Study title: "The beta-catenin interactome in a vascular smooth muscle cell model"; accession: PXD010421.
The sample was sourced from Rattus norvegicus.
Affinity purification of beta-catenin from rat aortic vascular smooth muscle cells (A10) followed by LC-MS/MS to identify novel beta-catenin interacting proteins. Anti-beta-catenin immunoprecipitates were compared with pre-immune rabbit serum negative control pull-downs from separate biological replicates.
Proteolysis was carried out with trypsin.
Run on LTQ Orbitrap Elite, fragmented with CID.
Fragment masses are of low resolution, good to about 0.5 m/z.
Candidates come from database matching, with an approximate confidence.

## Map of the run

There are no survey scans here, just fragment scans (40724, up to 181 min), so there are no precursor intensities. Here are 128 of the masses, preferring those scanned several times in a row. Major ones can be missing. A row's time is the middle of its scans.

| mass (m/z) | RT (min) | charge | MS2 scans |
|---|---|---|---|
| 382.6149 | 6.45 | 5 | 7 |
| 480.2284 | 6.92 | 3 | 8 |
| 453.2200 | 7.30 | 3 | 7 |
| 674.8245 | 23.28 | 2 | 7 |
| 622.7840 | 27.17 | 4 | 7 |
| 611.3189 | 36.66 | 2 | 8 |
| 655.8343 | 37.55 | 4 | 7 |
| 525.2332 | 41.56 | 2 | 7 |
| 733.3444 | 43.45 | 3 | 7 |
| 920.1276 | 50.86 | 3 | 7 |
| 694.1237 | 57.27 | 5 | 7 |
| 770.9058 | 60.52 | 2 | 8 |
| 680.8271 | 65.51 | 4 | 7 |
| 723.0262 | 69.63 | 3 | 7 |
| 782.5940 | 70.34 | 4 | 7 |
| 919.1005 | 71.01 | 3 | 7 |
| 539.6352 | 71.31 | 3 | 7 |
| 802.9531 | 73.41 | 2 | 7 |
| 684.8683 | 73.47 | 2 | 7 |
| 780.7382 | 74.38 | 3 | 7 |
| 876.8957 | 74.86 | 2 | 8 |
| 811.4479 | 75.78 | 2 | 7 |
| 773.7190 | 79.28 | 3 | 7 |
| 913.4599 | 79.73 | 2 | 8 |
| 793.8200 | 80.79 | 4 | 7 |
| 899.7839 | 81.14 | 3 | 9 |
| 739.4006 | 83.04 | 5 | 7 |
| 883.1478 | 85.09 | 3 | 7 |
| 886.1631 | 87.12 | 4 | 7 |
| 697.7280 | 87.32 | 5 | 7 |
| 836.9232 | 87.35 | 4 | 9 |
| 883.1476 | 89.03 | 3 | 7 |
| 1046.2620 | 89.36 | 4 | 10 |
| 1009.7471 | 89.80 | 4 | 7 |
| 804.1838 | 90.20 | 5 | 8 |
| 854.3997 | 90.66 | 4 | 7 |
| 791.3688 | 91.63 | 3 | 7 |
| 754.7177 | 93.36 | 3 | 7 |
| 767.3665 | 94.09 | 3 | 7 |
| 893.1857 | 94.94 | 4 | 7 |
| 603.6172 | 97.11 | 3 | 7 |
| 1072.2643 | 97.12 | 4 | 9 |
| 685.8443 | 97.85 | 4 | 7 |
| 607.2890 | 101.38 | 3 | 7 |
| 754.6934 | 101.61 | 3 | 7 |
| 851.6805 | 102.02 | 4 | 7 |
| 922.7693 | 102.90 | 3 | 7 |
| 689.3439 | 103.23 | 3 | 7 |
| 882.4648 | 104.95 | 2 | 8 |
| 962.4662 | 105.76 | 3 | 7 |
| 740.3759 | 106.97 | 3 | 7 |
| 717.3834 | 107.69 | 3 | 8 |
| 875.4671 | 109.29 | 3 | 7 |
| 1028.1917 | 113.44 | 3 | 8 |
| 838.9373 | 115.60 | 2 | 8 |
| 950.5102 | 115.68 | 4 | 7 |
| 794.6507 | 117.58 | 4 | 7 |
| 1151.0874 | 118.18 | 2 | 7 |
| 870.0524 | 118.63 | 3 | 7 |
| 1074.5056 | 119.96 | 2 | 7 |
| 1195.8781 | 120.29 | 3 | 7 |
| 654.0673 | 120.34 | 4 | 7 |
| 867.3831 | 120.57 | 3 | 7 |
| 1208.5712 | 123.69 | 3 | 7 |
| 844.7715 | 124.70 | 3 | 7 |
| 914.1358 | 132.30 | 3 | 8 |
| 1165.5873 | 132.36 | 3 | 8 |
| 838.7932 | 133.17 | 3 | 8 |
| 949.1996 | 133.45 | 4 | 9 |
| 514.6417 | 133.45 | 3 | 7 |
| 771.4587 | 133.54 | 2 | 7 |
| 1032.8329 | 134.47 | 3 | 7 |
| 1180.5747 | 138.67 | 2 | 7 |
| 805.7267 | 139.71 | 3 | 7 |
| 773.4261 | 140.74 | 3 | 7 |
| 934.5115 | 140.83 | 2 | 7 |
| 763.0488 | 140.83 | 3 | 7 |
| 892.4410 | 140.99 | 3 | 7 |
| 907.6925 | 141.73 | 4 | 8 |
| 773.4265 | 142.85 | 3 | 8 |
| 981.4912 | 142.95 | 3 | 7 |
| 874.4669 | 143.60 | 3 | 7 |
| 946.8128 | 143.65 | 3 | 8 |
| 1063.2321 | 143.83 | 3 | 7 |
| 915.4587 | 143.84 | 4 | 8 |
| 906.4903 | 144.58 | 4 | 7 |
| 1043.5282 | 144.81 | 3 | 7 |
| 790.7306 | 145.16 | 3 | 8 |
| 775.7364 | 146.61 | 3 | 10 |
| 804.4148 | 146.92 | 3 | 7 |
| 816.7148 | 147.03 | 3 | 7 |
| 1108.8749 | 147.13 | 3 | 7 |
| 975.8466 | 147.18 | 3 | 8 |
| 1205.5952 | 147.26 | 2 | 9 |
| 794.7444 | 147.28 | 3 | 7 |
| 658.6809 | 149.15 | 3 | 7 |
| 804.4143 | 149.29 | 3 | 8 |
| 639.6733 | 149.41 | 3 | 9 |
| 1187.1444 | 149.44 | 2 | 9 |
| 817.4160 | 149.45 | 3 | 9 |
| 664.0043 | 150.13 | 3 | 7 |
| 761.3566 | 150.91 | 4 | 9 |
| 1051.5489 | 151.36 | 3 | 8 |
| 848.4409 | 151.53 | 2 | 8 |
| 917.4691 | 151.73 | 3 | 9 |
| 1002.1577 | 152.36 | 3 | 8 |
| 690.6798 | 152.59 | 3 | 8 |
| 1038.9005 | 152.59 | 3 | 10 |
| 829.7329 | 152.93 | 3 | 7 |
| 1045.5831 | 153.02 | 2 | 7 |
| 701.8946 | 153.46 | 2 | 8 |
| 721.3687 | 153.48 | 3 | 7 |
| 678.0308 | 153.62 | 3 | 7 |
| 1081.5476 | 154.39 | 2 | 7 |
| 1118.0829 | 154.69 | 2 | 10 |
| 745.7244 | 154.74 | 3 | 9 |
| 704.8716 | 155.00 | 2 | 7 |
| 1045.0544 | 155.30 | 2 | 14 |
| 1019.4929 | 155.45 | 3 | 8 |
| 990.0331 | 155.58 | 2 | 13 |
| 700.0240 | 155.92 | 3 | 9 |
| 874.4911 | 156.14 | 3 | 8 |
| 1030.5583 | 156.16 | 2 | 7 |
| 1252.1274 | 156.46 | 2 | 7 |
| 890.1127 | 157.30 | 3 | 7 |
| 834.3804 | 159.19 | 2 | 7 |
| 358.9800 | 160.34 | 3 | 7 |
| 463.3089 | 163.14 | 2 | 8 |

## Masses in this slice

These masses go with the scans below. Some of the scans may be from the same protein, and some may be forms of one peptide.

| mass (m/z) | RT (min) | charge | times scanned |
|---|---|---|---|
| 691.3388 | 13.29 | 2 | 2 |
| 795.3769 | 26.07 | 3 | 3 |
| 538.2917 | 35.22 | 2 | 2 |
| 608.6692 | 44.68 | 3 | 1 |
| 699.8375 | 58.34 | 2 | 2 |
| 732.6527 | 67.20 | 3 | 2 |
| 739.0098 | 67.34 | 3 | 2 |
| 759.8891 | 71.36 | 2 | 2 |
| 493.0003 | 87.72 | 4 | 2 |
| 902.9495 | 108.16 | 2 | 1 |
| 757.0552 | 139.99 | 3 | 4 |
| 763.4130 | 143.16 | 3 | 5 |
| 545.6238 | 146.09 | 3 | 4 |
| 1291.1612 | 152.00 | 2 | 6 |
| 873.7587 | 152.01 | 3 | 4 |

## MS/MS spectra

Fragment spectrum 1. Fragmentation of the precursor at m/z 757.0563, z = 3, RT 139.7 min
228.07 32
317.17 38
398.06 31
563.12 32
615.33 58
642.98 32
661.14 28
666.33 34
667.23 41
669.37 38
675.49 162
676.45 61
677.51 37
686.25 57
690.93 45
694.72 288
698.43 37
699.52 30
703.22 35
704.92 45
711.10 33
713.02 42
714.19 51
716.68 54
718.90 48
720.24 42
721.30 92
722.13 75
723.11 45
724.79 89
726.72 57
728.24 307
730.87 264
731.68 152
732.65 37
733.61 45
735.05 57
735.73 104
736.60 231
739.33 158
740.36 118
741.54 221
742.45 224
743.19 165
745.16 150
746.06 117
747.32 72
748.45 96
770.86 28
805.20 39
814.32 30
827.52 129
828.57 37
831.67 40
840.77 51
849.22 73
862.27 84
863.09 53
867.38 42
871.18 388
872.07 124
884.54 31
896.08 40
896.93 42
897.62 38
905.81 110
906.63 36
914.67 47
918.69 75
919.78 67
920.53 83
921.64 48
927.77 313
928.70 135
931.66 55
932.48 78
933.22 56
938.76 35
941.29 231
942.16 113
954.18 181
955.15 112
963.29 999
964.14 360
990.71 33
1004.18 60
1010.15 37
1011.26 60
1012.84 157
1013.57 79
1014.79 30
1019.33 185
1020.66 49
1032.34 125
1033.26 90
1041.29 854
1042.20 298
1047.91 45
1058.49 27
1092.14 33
Potential peptides:
1) STGVALSIAVGLLEGTFPNTGAR, carrying a potassium ion in place of a proton (+37.956 Da) at an undetermined site	probable
Protein: Protein transport protein SEC23 (Sec23b, A0A8I5ZKS5)
Fragment ions: {"y6+": 615.33, "b14++": 675.49, "y14++": 735.73, "y16++": 827.52, "y17++": 871.18, "y9+": 920.53, "y9+ iso1": 921.64, "y18++": 927.77, "y19-H2O++": 954.18, "y19++": 963.29, "y20++ or b21++": 1012.84, "y21++": 1041.29}

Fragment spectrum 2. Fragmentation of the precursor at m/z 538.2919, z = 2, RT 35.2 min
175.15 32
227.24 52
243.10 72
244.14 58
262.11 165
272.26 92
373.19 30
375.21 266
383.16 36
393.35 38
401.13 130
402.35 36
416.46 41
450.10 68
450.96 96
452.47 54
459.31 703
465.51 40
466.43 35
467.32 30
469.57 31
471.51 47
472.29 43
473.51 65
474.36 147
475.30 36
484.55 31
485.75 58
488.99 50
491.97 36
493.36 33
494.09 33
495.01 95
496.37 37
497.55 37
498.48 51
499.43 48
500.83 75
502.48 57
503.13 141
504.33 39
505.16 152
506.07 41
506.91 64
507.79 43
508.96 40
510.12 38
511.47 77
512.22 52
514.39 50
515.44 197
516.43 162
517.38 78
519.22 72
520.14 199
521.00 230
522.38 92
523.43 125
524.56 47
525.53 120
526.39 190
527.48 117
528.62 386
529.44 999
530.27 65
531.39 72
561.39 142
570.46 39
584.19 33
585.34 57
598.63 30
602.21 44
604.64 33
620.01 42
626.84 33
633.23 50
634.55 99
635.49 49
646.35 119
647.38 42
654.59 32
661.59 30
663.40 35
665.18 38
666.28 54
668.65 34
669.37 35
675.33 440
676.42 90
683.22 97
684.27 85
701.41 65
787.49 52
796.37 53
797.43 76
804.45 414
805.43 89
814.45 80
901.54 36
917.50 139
Potential peptides:
1) SALENSVLSR	confident
Protein: Tudor domain-containing protein 3 (Tdrd3, Q66HC1)
Fragment ions: {"y1+": 175.15, "y2+": 262.11, "b3+ or y5-H2O++": 272.26, "a4+": 373.19, "y3+": 375.21, "b4-H2O+": 383.16, "b4+": 401.13, "y8++": 459.31, "y4+": 474.36, "y4+ iso1": 475.30, "y9++": 495.01, "prec-H2O++": 529.44, "y5+": 561.39, "b6-NH3+": 585.34, "b6+": 602.21, "y6+": 675.33, "y6+ iso1": 676.42, "b7+": 701.41, "b8-H2O+": 796.37, "b8-NH3+": 797.43, "y7+": 804.45, "y7+ iso1": 805.43, "b8+": 814.45, "b9+": 901.54, "y8+": 917.50}

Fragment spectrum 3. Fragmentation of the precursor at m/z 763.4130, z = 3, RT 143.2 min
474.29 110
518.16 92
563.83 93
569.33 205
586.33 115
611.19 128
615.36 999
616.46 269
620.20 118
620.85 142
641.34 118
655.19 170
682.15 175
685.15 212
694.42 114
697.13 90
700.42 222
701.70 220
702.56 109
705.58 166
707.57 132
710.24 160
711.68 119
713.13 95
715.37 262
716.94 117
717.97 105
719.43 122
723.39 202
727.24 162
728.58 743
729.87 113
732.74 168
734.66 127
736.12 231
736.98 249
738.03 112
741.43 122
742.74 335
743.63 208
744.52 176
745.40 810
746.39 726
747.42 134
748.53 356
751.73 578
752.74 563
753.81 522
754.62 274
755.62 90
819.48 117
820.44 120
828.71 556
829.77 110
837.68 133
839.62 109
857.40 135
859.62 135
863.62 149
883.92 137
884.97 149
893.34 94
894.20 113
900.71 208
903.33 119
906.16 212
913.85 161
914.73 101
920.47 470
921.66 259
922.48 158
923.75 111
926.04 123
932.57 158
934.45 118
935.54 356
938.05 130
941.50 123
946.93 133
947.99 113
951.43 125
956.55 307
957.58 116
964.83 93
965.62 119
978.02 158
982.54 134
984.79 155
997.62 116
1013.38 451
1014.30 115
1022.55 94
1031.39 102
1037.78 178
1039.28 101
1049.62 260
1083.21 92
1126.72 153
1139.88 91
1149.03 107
Relative to scan 1, this peptide measures about 19.07 Da heavier. Shared peaks include that scan's y6+ and y9+. Shifted by that mass, divided by the ion's charge: scan 1's b14++ to 685.15.
Potential peptides:
1) (cam)-STGVALSIAVGLLEGTFPNTGAR	likely
Protein: Protein transport protein SEC23 (Sec23b, A0A8I5ZKS5), if the peptide is right
Fragment ions: {"b12++": 563.83, "b6+": 586.33, "y6+": 615.36, "y6+ iso1": 616.46, "b14++": 685.15, "y7-NH3+": 745.40, "y15++": 751.73, "b17-H2O++": 828.71, "b17++": 837.68, "b9+": 857.40, "y9+": 920.47, "y9+ iso1": 921.66, "b10+": 956.55, "b10+ iso1": 957.58, "b12+": 1126.72}

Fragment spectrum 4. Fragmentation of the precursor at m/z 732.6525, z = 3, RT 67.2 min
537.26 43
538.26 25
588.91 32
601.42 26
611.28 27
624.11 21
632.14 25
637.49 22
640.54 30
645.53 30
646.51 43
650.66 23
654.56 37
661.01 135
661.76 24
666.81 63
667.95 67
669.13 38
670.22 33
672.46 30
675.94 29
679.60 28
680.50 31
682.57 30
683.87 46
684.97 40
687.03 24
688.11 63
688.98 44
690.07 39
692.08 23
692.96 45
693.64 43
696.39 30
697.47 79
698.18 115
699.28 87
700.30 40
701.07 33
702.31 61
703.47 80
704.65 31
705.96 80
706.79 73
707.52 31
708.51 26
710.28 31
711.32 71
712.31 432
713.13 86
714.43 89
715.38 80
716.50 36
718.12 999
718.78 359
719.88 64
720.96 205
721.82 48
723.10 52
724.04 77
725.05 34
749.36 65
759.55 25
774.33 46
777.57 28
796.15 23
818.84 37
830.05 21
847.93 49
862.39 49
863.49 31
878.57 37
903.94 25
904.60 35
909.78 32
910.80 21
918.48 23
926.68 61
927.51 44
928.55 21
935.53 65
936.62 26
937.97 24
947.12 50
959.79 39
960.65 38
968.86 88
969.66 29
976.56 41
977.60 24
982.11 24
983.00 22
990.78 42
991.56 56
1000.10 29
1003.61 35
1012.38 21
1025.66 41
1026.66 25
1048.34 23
Potential peptides: no reliable match

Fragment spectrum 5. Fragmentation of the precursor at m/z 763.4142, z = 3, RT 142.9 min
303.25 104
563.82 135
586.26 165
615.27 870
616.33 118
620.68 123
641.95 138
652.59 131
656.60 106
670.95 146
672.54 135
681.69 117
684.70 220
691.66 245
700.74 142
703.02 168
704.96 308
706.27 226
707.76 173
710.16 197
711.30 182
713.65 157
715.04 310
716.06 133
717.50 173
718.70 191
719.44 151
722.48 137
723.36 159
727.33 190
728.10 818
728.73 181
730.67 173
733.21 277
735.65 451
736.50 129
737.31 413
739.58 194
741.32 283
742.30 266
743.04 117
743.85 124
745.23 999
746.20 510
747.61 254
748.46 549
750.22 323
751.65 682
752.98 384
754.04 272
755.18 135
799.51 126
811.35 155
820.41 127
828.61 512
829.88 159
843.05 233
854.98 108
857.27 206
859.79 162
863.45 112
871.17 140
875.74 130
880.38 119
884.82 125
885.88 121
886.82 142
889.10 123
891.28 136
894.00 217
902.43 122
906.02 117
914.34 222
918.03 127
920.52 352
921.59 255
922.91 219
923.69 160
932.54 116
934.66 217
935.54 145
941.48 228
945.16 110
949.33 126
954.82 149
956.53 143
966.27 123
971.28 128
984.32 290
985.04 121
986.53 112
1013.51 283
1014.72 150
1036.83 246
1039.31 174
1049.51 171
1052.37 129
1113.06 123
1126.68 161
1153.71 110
Potential peptides:
1) (cam)-STGVALSIAVGLLEGTFPNTGAR	likely
Protein: Protein transport protein SEC23 (Sec23b, A0A8I5ZKS5), if the peptide is right
Fragment ions: {"y3+ or b3+": 303.25, "b12++": 563.82, "b6+": 586.26, "y6+": 615.27, "y6+ iso1": 616.33, "b15++": 713.65, "y15++": 751.65, "b17-H2O++": 828.61, "y8+": 863.45, "y9+": 920.52, "y9+ iso1": 921.59, "b10+": 956.53, "b11+": 1013.51, "y10+": 1049.51, "b12+": 1126.68}

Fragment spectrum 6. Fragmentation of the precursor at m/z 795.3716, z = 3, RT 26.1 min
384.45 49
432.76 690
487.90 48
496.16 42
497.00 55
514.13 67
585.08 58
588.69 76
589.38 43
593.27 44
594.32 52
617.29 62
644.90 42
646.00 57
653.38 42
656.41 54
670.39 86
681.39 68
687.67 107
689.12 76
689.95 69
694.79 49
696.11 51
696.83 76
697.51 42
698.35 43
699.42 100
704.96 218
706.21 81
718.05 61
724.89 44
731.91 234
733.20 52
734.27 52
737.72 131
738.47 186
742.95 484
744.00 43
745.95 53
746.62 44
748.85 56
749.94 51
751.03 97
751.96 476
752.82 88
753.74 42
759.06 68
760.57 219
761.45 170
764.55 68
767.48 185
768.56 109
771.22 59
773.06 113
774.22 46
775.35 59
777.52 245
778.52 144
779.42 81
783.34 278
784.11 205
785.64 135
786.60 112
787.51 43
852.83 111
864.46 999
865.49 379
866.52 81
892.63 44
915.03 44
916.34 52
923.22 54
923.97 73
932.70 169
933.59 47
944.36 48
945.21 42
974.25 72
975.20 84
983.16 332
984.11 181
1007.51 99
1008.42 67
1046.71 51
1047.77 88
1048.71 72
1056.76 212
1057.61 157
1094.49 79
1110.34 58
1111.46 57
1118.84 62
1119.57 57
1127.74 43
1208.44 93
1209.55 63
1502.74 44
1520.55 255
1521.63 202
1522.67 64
Potential peptides:
1) (cam)-GGGGPGGGGPGGGGASGGPSQPPGGGGPGIR	unlikely
Protein: Far upstream element-binding protein 2 (Khsrp, Q99PF5), if the peptide is right
Fragment ions: {"y10++": 432.76, "b9-H2O+": 593.27, "y15++": 646.00, "y8+": 670.39, "b20++": 696.83, "y17++": 724.89, "b21-H2O++": 751.96, "y9+": 767.48, "y9+ iso1": 768.56, "y19-H2O++": 773.06, "y10+": 864.46, "y10+ iso1": 865.49, "b25++": 915.03, "b15+": 1007.51, "b15+ iso1": 1008.42, "b16+": 1094.49, "b18+": 1208.44, "b18+ iso1": 1209.55, "b21+": 1520.55, "b21+ iso1": 1521.63}

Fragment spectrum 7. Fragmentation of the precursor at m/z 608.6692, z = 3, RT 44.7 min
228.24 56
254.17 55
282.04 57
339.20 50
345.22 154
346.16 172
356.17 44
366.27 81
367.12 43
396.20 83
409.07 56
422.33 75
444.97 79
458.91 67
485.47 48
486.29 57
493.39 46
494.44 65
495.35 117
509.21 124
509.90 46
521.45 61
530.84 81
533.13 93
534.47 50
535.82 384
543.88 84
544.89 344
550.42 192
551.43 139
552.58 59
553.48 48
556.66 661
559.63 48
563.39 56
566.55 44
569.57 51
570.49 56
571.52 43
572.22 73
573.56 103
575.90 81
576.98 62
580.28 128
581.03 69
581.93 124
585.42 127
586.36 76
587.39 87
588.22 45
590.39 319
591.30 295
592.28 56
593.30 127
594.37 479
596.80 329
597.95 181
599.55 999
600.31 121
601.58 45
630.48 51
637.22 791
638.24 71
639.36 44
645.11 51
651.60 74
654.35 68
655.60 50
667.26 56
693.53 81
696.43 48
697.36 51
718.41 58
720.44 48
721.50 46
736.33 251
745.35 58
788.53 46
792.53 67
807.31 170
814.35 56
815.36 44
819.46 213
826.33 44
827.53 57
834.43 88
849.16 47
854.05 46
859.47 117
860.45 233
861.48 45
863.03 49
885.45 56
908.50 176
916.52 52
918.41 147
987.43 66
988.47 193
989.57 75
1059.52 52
Potential peptides:
1) VGPIKPAGPVTAVPYDDK	confident
Protein: Tudor domain-containing protein 3 (Tdrd3, Q66HC1)
Fragment ions: {"b3+": 254.17, "b5+": 495.35, "b11++": 509.21, "b12-H2O++": 535.82, "y10-H2O++": 543.88, "b12++": 544.89, "y16+++": 556.66, "y17+++": 575.90, "b13-H2O++": 585.42, "b13++": 594.37, "y5+": 637.22, "y5+ iso1": 638.24, "b8+": 720.44, "y6+": 736.33, "y7+": 807.31, "y16++": 834.43, "y8+": 908.50, "b10+": 916.52}

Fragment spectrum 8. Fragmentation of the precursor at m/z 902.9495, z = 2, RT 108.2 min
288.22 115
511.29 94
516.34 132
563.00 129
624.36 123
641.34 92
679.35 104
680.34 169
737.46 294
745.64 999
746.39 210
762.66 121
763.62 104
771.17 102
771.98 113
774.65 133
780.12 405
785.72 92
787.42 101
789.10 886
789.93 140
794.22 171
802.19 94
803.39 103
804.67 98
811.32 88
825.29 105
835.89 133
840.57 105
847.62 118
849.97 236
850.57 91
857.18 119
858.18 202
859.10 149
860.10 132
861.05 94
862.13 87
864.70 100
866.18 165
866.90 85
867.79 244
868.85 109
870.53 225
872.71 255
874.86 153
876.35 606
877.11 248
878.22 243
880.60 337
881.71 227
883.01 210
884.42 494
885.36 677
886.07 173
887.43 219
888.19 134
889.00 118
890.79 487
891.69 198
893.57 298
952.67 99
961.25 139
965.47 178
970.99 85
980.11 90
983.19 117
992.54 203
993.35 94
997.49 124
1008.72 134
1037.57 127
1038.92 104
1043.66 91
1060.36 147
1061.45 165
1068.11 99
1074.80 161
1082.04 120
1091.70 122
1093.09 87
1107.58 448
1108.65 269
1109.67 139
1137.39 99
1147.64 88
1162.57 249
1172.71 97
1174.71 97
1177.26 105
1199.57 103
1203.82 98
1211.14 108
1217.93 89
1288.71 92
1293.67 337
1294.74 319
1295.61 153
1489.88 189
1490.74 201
Potential peptides:
1) LNSPVWDDDFVLDIR picked at isotope +1	confident
Protein: UDP-glucose glycoprotein glucosyltransferase 2 (ENSRNOG00000063112, A0A8I6AAP2)
Fragment ions: {"y2+": 288.22, "b5+": 511.29, "y4+": 516.34, "b6-H2O+": 679.35, "b6-NH3+": 680.34, "y12++": 745.64, "y6+": 762.66, "y13-H2O++": 780.12, "y13++": 789.10, "prec-H2O++": 893.57, "y8+": 992.54, "y8+ iso1": 993.35, "y9+": 1107.58, "y9+ iso1": 1108.65, "b11+": 1288.71, "y10+": 1293.67, "y10+ iso1": 1294.74, "y12+": 1489.88, "y12+ iso1": 1490.74}

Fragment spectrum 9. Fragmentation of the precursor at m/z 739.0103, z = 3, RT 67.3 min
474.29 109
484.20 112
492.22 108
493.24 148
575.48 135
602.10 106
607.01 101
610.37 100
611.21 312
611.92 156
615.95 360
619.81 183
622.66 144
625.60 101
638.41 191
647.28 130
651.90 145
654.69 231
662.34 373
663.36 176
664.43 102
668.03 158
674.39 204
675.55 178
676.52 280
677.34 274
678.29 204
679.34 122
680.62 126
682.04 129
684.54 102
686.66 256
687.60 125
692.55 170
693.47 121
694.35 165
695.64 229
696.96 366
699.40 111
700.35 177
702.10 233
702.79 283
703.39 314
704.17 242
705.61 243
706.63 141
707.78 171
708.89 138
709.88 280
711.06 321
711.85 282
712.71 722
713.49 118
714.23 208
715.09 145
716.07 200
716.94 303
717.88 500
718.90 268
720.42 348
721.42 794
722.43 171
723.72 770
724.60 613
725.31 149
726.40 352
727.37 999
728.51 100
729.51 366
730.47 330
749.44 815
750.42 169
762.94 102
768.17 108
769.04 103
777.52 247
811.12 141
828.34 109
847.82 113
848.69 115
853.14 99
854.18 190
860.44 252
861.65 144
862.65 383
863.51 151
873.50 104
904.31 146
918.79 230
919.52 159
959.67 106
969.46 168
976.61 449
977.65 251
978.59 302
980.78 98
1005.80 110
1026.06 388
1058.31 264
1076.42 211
Potential peptides:
1) (cam)-TPQNSDDC(cam)TYNLSSTLTLK	unlikely
Fragment ions: {"y4+": 474.29, "y5+": 575.48, "y6+": 662.34, "y6+ iso1": 663.36, "b6+": 700.35, "y7+": 749.44, "y7+ iso1": 750.42, "b13++": 777.52, "y8+": 862.65, "y8+ iso1": 863.51, "y9+": 976.61, "y9+ iso1": 977.65, "b17++": 978.59, "b9+": 1076.42}

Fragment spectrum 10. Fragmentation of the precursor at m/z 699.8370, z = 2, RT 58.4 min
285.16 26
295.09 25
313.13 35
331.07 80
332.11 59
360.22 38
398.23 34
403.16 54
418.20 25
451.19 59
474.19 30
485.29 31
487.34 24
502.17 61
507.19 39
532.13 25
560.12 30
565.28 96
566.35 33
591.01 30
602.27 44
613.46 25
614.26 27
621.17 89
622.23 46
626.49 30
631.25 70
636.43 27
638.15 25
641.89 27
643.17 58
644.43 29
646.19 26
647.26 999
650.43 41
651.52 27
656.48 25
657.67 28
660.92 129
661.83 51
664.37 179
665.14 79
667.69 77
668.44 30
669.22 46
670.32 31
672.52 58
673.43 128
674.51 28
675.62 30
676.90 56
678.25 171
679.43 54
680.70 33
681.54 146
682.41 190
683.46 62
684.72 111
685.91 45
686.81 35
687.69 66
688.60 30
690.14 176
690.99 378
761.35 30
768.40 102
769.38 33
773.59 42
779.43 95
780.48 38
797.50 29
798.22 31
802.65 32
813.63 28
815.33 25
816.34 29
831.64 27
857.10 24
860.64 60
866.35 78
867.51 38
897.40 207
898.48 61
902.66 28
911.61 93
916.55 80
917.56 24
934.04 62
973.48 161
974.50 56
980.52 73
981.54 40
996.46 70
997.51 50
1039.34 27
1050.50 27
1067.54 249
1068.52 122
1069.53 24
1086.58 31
Potential peptides:
1) C(cam)GLSNSTLN(deam)YLR	possible
2) C(cam)GLSN(deam)STLNYLR	unlikely
3) C(cam)GLSNSTLNYLR picked at isotope +1	unlikely
Protein: Ldb1 protein (Ldb1, B2RYF3)
Fragment ions under the best match: {"b3-H2O+": 313.13, "b3+": 331.07, "b4+": 418.20, "y3+": 451.19, "b5+": 532.13, "b6-NH3+": 602.27, "prec-H2O++": 690.99, "b8-H2O+": 815.33, "b8-NH3+": 816.34, "y9-H2O+": 1050.50}

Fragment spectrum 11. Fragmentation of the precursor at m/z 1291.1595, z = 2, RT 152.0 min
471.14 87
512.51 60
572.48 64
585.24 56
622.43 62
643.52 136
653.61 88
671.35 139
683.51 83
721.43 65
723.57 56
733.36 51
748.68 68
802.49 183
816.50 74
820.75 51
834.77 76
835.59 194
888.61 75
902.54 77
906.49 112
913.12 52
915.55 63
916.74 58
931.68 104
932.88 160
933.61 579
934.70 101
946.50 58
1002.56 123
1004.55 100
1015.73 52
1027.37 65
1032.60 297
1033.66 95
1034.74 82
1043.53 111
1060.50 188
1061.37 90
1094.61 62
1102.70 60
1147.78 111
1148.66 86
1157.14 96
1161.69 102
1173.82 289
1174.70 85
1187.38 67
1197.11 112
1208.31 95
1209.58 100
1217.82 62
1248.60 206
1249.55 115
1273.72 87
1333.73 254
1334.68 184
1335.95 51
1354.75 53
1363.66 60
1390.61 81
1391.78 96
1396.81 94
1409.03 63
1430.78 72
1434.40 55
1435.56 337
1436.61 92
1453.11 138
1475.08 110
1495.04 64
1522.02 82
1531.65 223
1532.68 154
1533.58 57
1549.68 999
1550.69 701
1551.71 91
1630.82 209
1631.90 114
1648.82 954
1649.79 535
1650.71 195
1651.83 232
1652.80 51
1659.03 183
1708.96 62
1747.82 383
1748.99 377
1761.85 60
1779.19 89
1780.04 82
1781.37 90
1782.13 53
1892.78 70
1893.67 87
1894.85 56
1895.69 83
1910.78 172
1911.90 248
Potential peptides:
1) SPLIFLYVVDTC(cam)LEEDDLQALK	confident
Protein: Protein transport protein SEC23 (Sec23b, A0A8I5ZKS5)
Fragment ions: {"y5+": 572.48, "a6+": 643.52, "b6+": 671.35, "y7+": 802.49, "b7-H2O+": 816.50, "b8-H2O+": 915.55, "y8+": 931.68, "b8+": 933.61, "b8+ iso1": 934.70, "a9+": 1004.55, "b9+": 1032.60, "b9+ iso1": 1033.66, "y9-NH3+": 1043.53, "y9+": 1060.50, "y9+ iso1": 1061.37, "b10+": 1147.78, "b10+ iso1": 1148.66, "y10+": 1173.82, "y10+ iso1": 1174.70, "b11+": 1248.60, "b11+ iso1": 1249.55, "y11+": 1333.73, "y11+ iso1": 1334.68, "b12-H2O+": 1390.61, "y13-H2O+": 1531.65, "y13-H2O+ iso1": 1532.68, "y13+": 1549.68, "y13+ iso1": 1550.69, "y14-H2O+": 1630.82, "y14-H2O+ iso1": 1631.90, "y14+": 1648.82, "y14+ iso1": 1649.79, "y15+": 1747.82, "y15+ iso1": 1748.99, "b15-H2O+": 1761.85, "y16-H2O+": 1892.78, "y16-H2O+ iso1": 1893.67, "y16+": 1910.78, "y16+ iso1": 1911.90}

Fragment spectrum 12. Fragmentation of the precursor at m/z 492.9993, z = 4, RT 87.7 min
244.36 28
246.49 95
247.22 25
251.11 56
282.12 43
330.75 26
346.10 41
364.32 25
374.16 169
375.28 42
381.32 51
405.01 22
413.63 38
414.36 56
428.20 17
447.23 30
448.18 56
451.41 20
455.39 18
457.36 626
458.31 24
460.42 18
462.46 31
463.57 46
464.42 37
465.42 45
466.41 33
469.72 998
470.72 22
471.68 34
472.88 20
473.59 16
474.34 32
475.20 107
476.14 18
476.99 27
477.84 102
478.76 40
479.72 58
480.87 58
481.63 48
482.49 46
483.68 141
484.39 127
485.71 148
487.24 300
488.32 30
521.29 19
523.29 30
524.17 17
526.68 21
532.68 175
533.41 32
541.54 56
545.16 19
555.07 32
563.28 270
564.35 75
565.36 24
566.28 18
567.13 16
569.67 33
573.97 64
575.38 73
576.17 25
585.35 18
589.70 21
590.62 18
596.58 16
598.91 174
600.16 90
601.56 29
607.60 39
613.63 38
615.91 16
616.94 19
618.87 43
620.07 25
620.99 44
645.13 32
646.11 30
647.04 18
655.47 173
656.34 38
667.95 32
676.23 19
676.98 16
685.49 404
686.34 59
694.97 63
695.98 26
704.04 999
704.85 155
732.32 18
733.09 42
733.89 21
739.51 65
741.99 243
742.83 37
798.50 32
Potential peptides:
1) HLLQAPLDDAQEILQAR with a calcium ion in place of two protons (+37.947 Da); the site is not settled	probable
Protein: Protein transport protein SEC23 (Sec23b, A0A8I5ZKS5)
Fragment ions: {"b4++": 246.49, "b2+": 251.11, "y3+": 374.16, "y3+ iso1": 375.28, "b4-NH3+": 475.20, "b4-NH3+ iso1": 476.14, "y4+": 487.24, "y4+ iso1": 488.32, "b5+": 563.28, "b5+ iso1": 564.35, "y10++": 598.91, "y11++": 655.47, "b12++": 685.49, "y12++": 704.04, "b13++": 741.99}

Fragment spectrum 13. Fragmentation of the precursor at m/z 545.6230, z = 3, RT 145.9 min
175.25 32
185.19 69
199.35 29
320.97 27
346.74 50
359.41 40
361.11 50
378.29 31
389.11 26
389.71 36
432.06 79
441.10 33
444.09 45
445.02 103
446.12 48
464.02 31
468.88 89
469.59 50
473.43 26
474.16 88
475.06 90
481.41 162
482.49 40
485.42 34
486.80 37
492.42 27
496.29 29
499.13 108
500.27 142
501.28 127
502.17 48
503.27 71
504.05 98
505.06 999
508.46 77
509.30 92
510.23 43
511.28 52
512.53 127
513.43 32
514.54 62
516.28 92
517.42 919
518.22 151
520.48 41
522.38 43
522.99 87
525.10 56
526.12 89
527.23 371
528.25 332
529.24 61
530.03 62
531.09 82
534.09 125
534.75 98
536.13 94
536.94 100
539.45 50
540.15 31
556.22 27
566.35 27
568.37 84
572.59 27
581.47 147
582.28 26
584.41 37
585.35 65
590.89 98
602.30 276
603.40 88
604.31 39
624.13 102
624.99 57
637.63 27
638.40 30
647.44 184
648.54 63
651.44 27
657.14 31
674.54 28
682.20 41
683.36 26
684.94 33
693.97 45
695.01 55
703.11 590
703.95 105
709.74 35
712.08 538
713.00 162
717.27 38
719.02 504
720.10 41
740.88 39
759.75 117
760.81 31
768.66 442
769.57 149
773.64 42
Potential peptides: unassigned

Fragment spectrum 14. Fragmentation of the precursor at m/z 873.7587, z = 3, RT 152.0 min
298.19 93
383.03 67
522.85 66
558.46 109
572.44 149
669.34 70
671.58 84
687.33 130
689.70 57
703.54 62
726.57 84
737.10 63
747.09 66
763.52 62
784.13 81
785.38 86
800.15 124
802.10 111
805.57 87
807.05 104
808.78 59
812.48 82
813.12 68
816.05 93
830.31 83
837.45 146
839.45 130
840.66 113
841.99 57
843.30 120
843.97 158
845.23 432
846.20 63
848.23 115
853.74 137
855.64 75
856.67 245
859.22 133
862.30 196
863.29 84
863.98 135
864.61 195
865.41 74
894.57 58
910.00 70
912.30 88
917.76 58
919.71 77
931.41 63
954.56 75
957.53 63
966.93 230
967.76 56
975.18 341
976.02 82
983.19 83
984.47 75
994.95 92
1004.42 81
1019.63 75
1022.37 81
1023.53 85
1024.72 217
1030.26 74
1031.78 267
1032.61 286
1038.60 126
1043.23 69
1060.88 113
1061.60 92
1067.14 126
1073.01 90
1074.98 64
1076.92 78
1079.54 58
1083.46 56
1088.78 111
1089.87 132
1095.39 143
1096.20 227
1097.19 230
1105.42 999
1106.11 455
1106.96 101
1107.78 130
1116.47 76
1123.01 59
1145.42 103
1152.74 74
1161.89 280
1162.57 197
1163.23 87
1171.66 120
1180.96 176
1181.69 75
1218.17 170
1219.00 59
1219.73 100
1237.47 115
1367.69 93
Relative to scan 11, this peptide measures about 37.95 Da heavier. Recurring here: that scan's b6+, b9+, y5+ and y8+.
Potential peptides:
1) SPLIFLYVVDTC(cam)LEEDDLQALK + a potassium ion in place of a proton (+37.956 Da) (site open)	probable
Protein: Protein transport protein SEC23 (Sec23b, A0A8I5ZKS5)
Fragment ions: {"b3+": 298.19, "b5+": 558.46, "y5+": 572.44, "y6-H2O+": 669.34, "b6+": 671.58, "y6+": 687.33, "y7-NH3+ or y13-H2O++": 785.38, "y14++": 843.97, "b14++": 845.23, "y8+": 931.41, "b16++": 966.93, "y16++": 975.18, "b17++": 1024.72, "y17++": 1031.78, "b9+": 1032.61, "y18++": 1105.42, "b19++": 1145.42, "y19++": 1161.89, "b20-H2O++": 1171.66, "y20++": 1218.17, "b21++": 1237.47}

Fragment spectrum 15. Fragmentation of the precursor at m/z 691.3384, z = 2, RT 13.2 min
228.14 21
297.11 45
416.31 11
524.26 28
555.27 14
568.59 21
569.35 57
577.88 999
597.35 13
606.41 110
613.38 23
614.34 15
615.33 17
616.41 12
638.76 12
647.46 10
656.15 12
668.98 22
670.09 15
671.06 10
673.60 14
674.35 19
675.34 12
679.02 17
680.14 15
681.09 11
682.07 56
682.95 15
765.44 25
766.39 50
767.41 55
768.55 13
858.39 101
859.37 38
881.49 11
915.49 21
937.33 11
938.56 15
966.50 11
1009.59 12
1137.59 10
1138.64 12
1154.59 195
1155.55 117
Potential peptides:
1) (cam)-VAPAQPSEEGPSR	possible
Protein: Eukaryotic translation initiation factor 4B (Eif4b, Q5RKG9), if the peptide is right
Fragment ions: {"b2+": 228.14, "a3+": 297.11, "b5+": 524.26, "y11++": 577.88, "y12++": 613.38, "y8+": 858.39, "y8+ iso1": 859.37, "b9+": 966.50, "y11+": 1154.59, "y11+ iso1": 1155.55}

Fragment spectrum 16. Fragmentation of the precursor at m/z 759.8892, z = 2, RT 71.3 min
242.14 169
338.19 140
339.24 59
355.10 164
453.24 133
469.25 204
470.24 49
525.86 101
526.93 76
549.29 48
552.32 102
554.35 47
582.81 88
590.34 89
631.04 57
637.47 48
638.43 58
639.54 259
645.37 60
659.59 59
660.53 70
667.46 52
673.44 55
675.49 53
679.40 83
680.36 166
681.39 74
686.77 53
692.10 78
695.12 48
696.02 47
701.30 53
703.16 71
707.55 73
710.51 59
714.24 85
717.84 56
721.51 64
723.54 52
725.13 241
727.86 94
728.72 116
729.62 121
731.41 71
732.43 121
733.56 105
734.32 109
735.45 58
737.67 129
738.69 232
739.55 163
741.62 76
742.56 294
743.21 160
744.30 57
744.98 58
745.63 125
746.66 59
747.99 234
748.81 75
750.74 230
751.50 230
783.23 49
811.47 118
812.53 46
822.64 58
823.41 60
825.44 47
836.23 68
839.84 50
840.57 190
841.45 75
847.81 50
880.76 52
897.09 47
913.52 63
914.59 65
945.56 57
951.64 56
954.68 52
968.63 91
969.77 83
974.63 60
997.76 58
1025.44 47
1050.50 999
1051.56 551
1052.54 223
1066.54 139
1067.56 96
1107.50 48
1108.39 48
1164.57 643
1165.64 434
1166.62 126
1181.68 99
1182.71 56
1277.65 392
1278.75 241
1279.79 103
Potential peptides:
1) (cam)-AILNPLC(cam)QVDYR	likely
Protein: Protein transport protein SEC23 (Sec23b, A0A8I5ZKS5), if the peptide is right
Fragment ions: {"b2+": 242.14, "y2+": 338.19, "b3+": 355.10, "y3+": 453.24, "b4+": 469.25, "b4+ iso1": 470.24, "y8++": 525.86, "b5-NH3+": 549.29, "y4+": 552.32, "y9++": 582.81, "y10++": 639.54, "b6+": 679.40, "y5+": 680.36, "y5+ iso1": 681.39, "prec-H2O++": 750.74, "a7+": 811.47, "y6-NH3+": 823.41, "y8+": 1050.50, "y8+ iso1": 1051.56, "b9+": 1066.54, "b9+ iso1": 1067.56, "y9+": 1164.57, "y9+ iso1": 1165.64, "b10+": 1181.68, "b10+ iso1": 1182.71, "y10+": 1277.65, "y10+ iso1": 1278.75}

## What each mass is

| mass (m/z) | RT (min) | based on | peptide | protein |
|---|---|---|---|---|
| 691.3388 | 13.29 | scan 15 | (cam)-VAPAQPSEEGPSR (only a guess) | Eif4b, if the peptide is right |
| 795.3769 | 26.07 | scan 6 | (cam)-GGGGPGGGGPGGGGASGGPSQPPGGGGPGIR (only a guess) | Khsrp, if the peptide is right |
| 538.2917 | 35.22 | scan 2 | SALENSVLSR | Tdrd3 |
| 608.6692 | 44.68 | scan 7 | VGPIKPAGPVTAVPYDDK | Tdrd3 |
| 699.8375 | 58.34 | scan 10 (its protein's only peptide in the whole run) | C(cam)GLSNSTLN(deam)YLR (modification uncertain) | Ldb1 (rests on one peptide) |
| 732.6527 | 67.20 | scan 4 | unknown | - |
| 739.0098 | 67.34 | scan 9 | (cam)-TPQNSDDC(cam)TYNLSSTLTLK (only a guess) | - |
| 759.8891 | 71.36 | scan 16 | (cam)-AILNPLC(cam)QVDYR (uncertain) | Sec23b, if the peptide is right |
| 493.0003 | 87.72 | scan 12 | HLLQAPLDDAQEILQAR with a calcium ion in place of two protons (+37.947 Da); the site is not settled | Sec23b |
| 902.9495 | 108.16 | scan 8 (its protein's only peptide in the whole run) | LNSPVWDDDFVLDIR picked at isotope +1 | UDP-glucose glycoprotein glucosyltransferase 2 (A0A8I6AAP2) (rests on one peptide) |
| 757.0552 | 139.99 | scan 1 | STGVALSIAVGLLEGTFPNTGAR and a potassium ion in place of a proton (+37.956 Da), position not fixed by the fragments | Sec23b |
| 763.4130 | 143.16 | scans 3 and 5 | (cam)-STGVALSIAVGLLEGTFPNTGAR (uncertain) | Sec23b, if the peptide is right |
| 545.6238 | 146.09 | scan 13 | unknown | - |
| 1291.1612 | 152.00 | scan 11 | SPLIFLYVVDTC(cam)LEEDDLQALK | Sec23b |
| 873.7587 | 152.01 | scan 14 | SPLIFLYVVDTC(cam)LEEDDLQALK + a potassium ion in place of a proton (+37.956 Da) (site open) | Sec23b |

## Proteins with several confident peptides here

- Scans 1, 11, 12 and 14: 3 peptides of Protein transport protein SEC23 (Sec23b, A0A8I5ZKS5). These scans cover residues 127-148, 265-287 and 685-701 of its 767 residues. Scans 3, 5 and 16 may belong here too.
- Scans 2 and 7: 2 peptides of Tudor domain-containing protein 3 (Tdrd3, Q66HC1). These scans cover residues 345-354 and 507-524 of its 651 residues.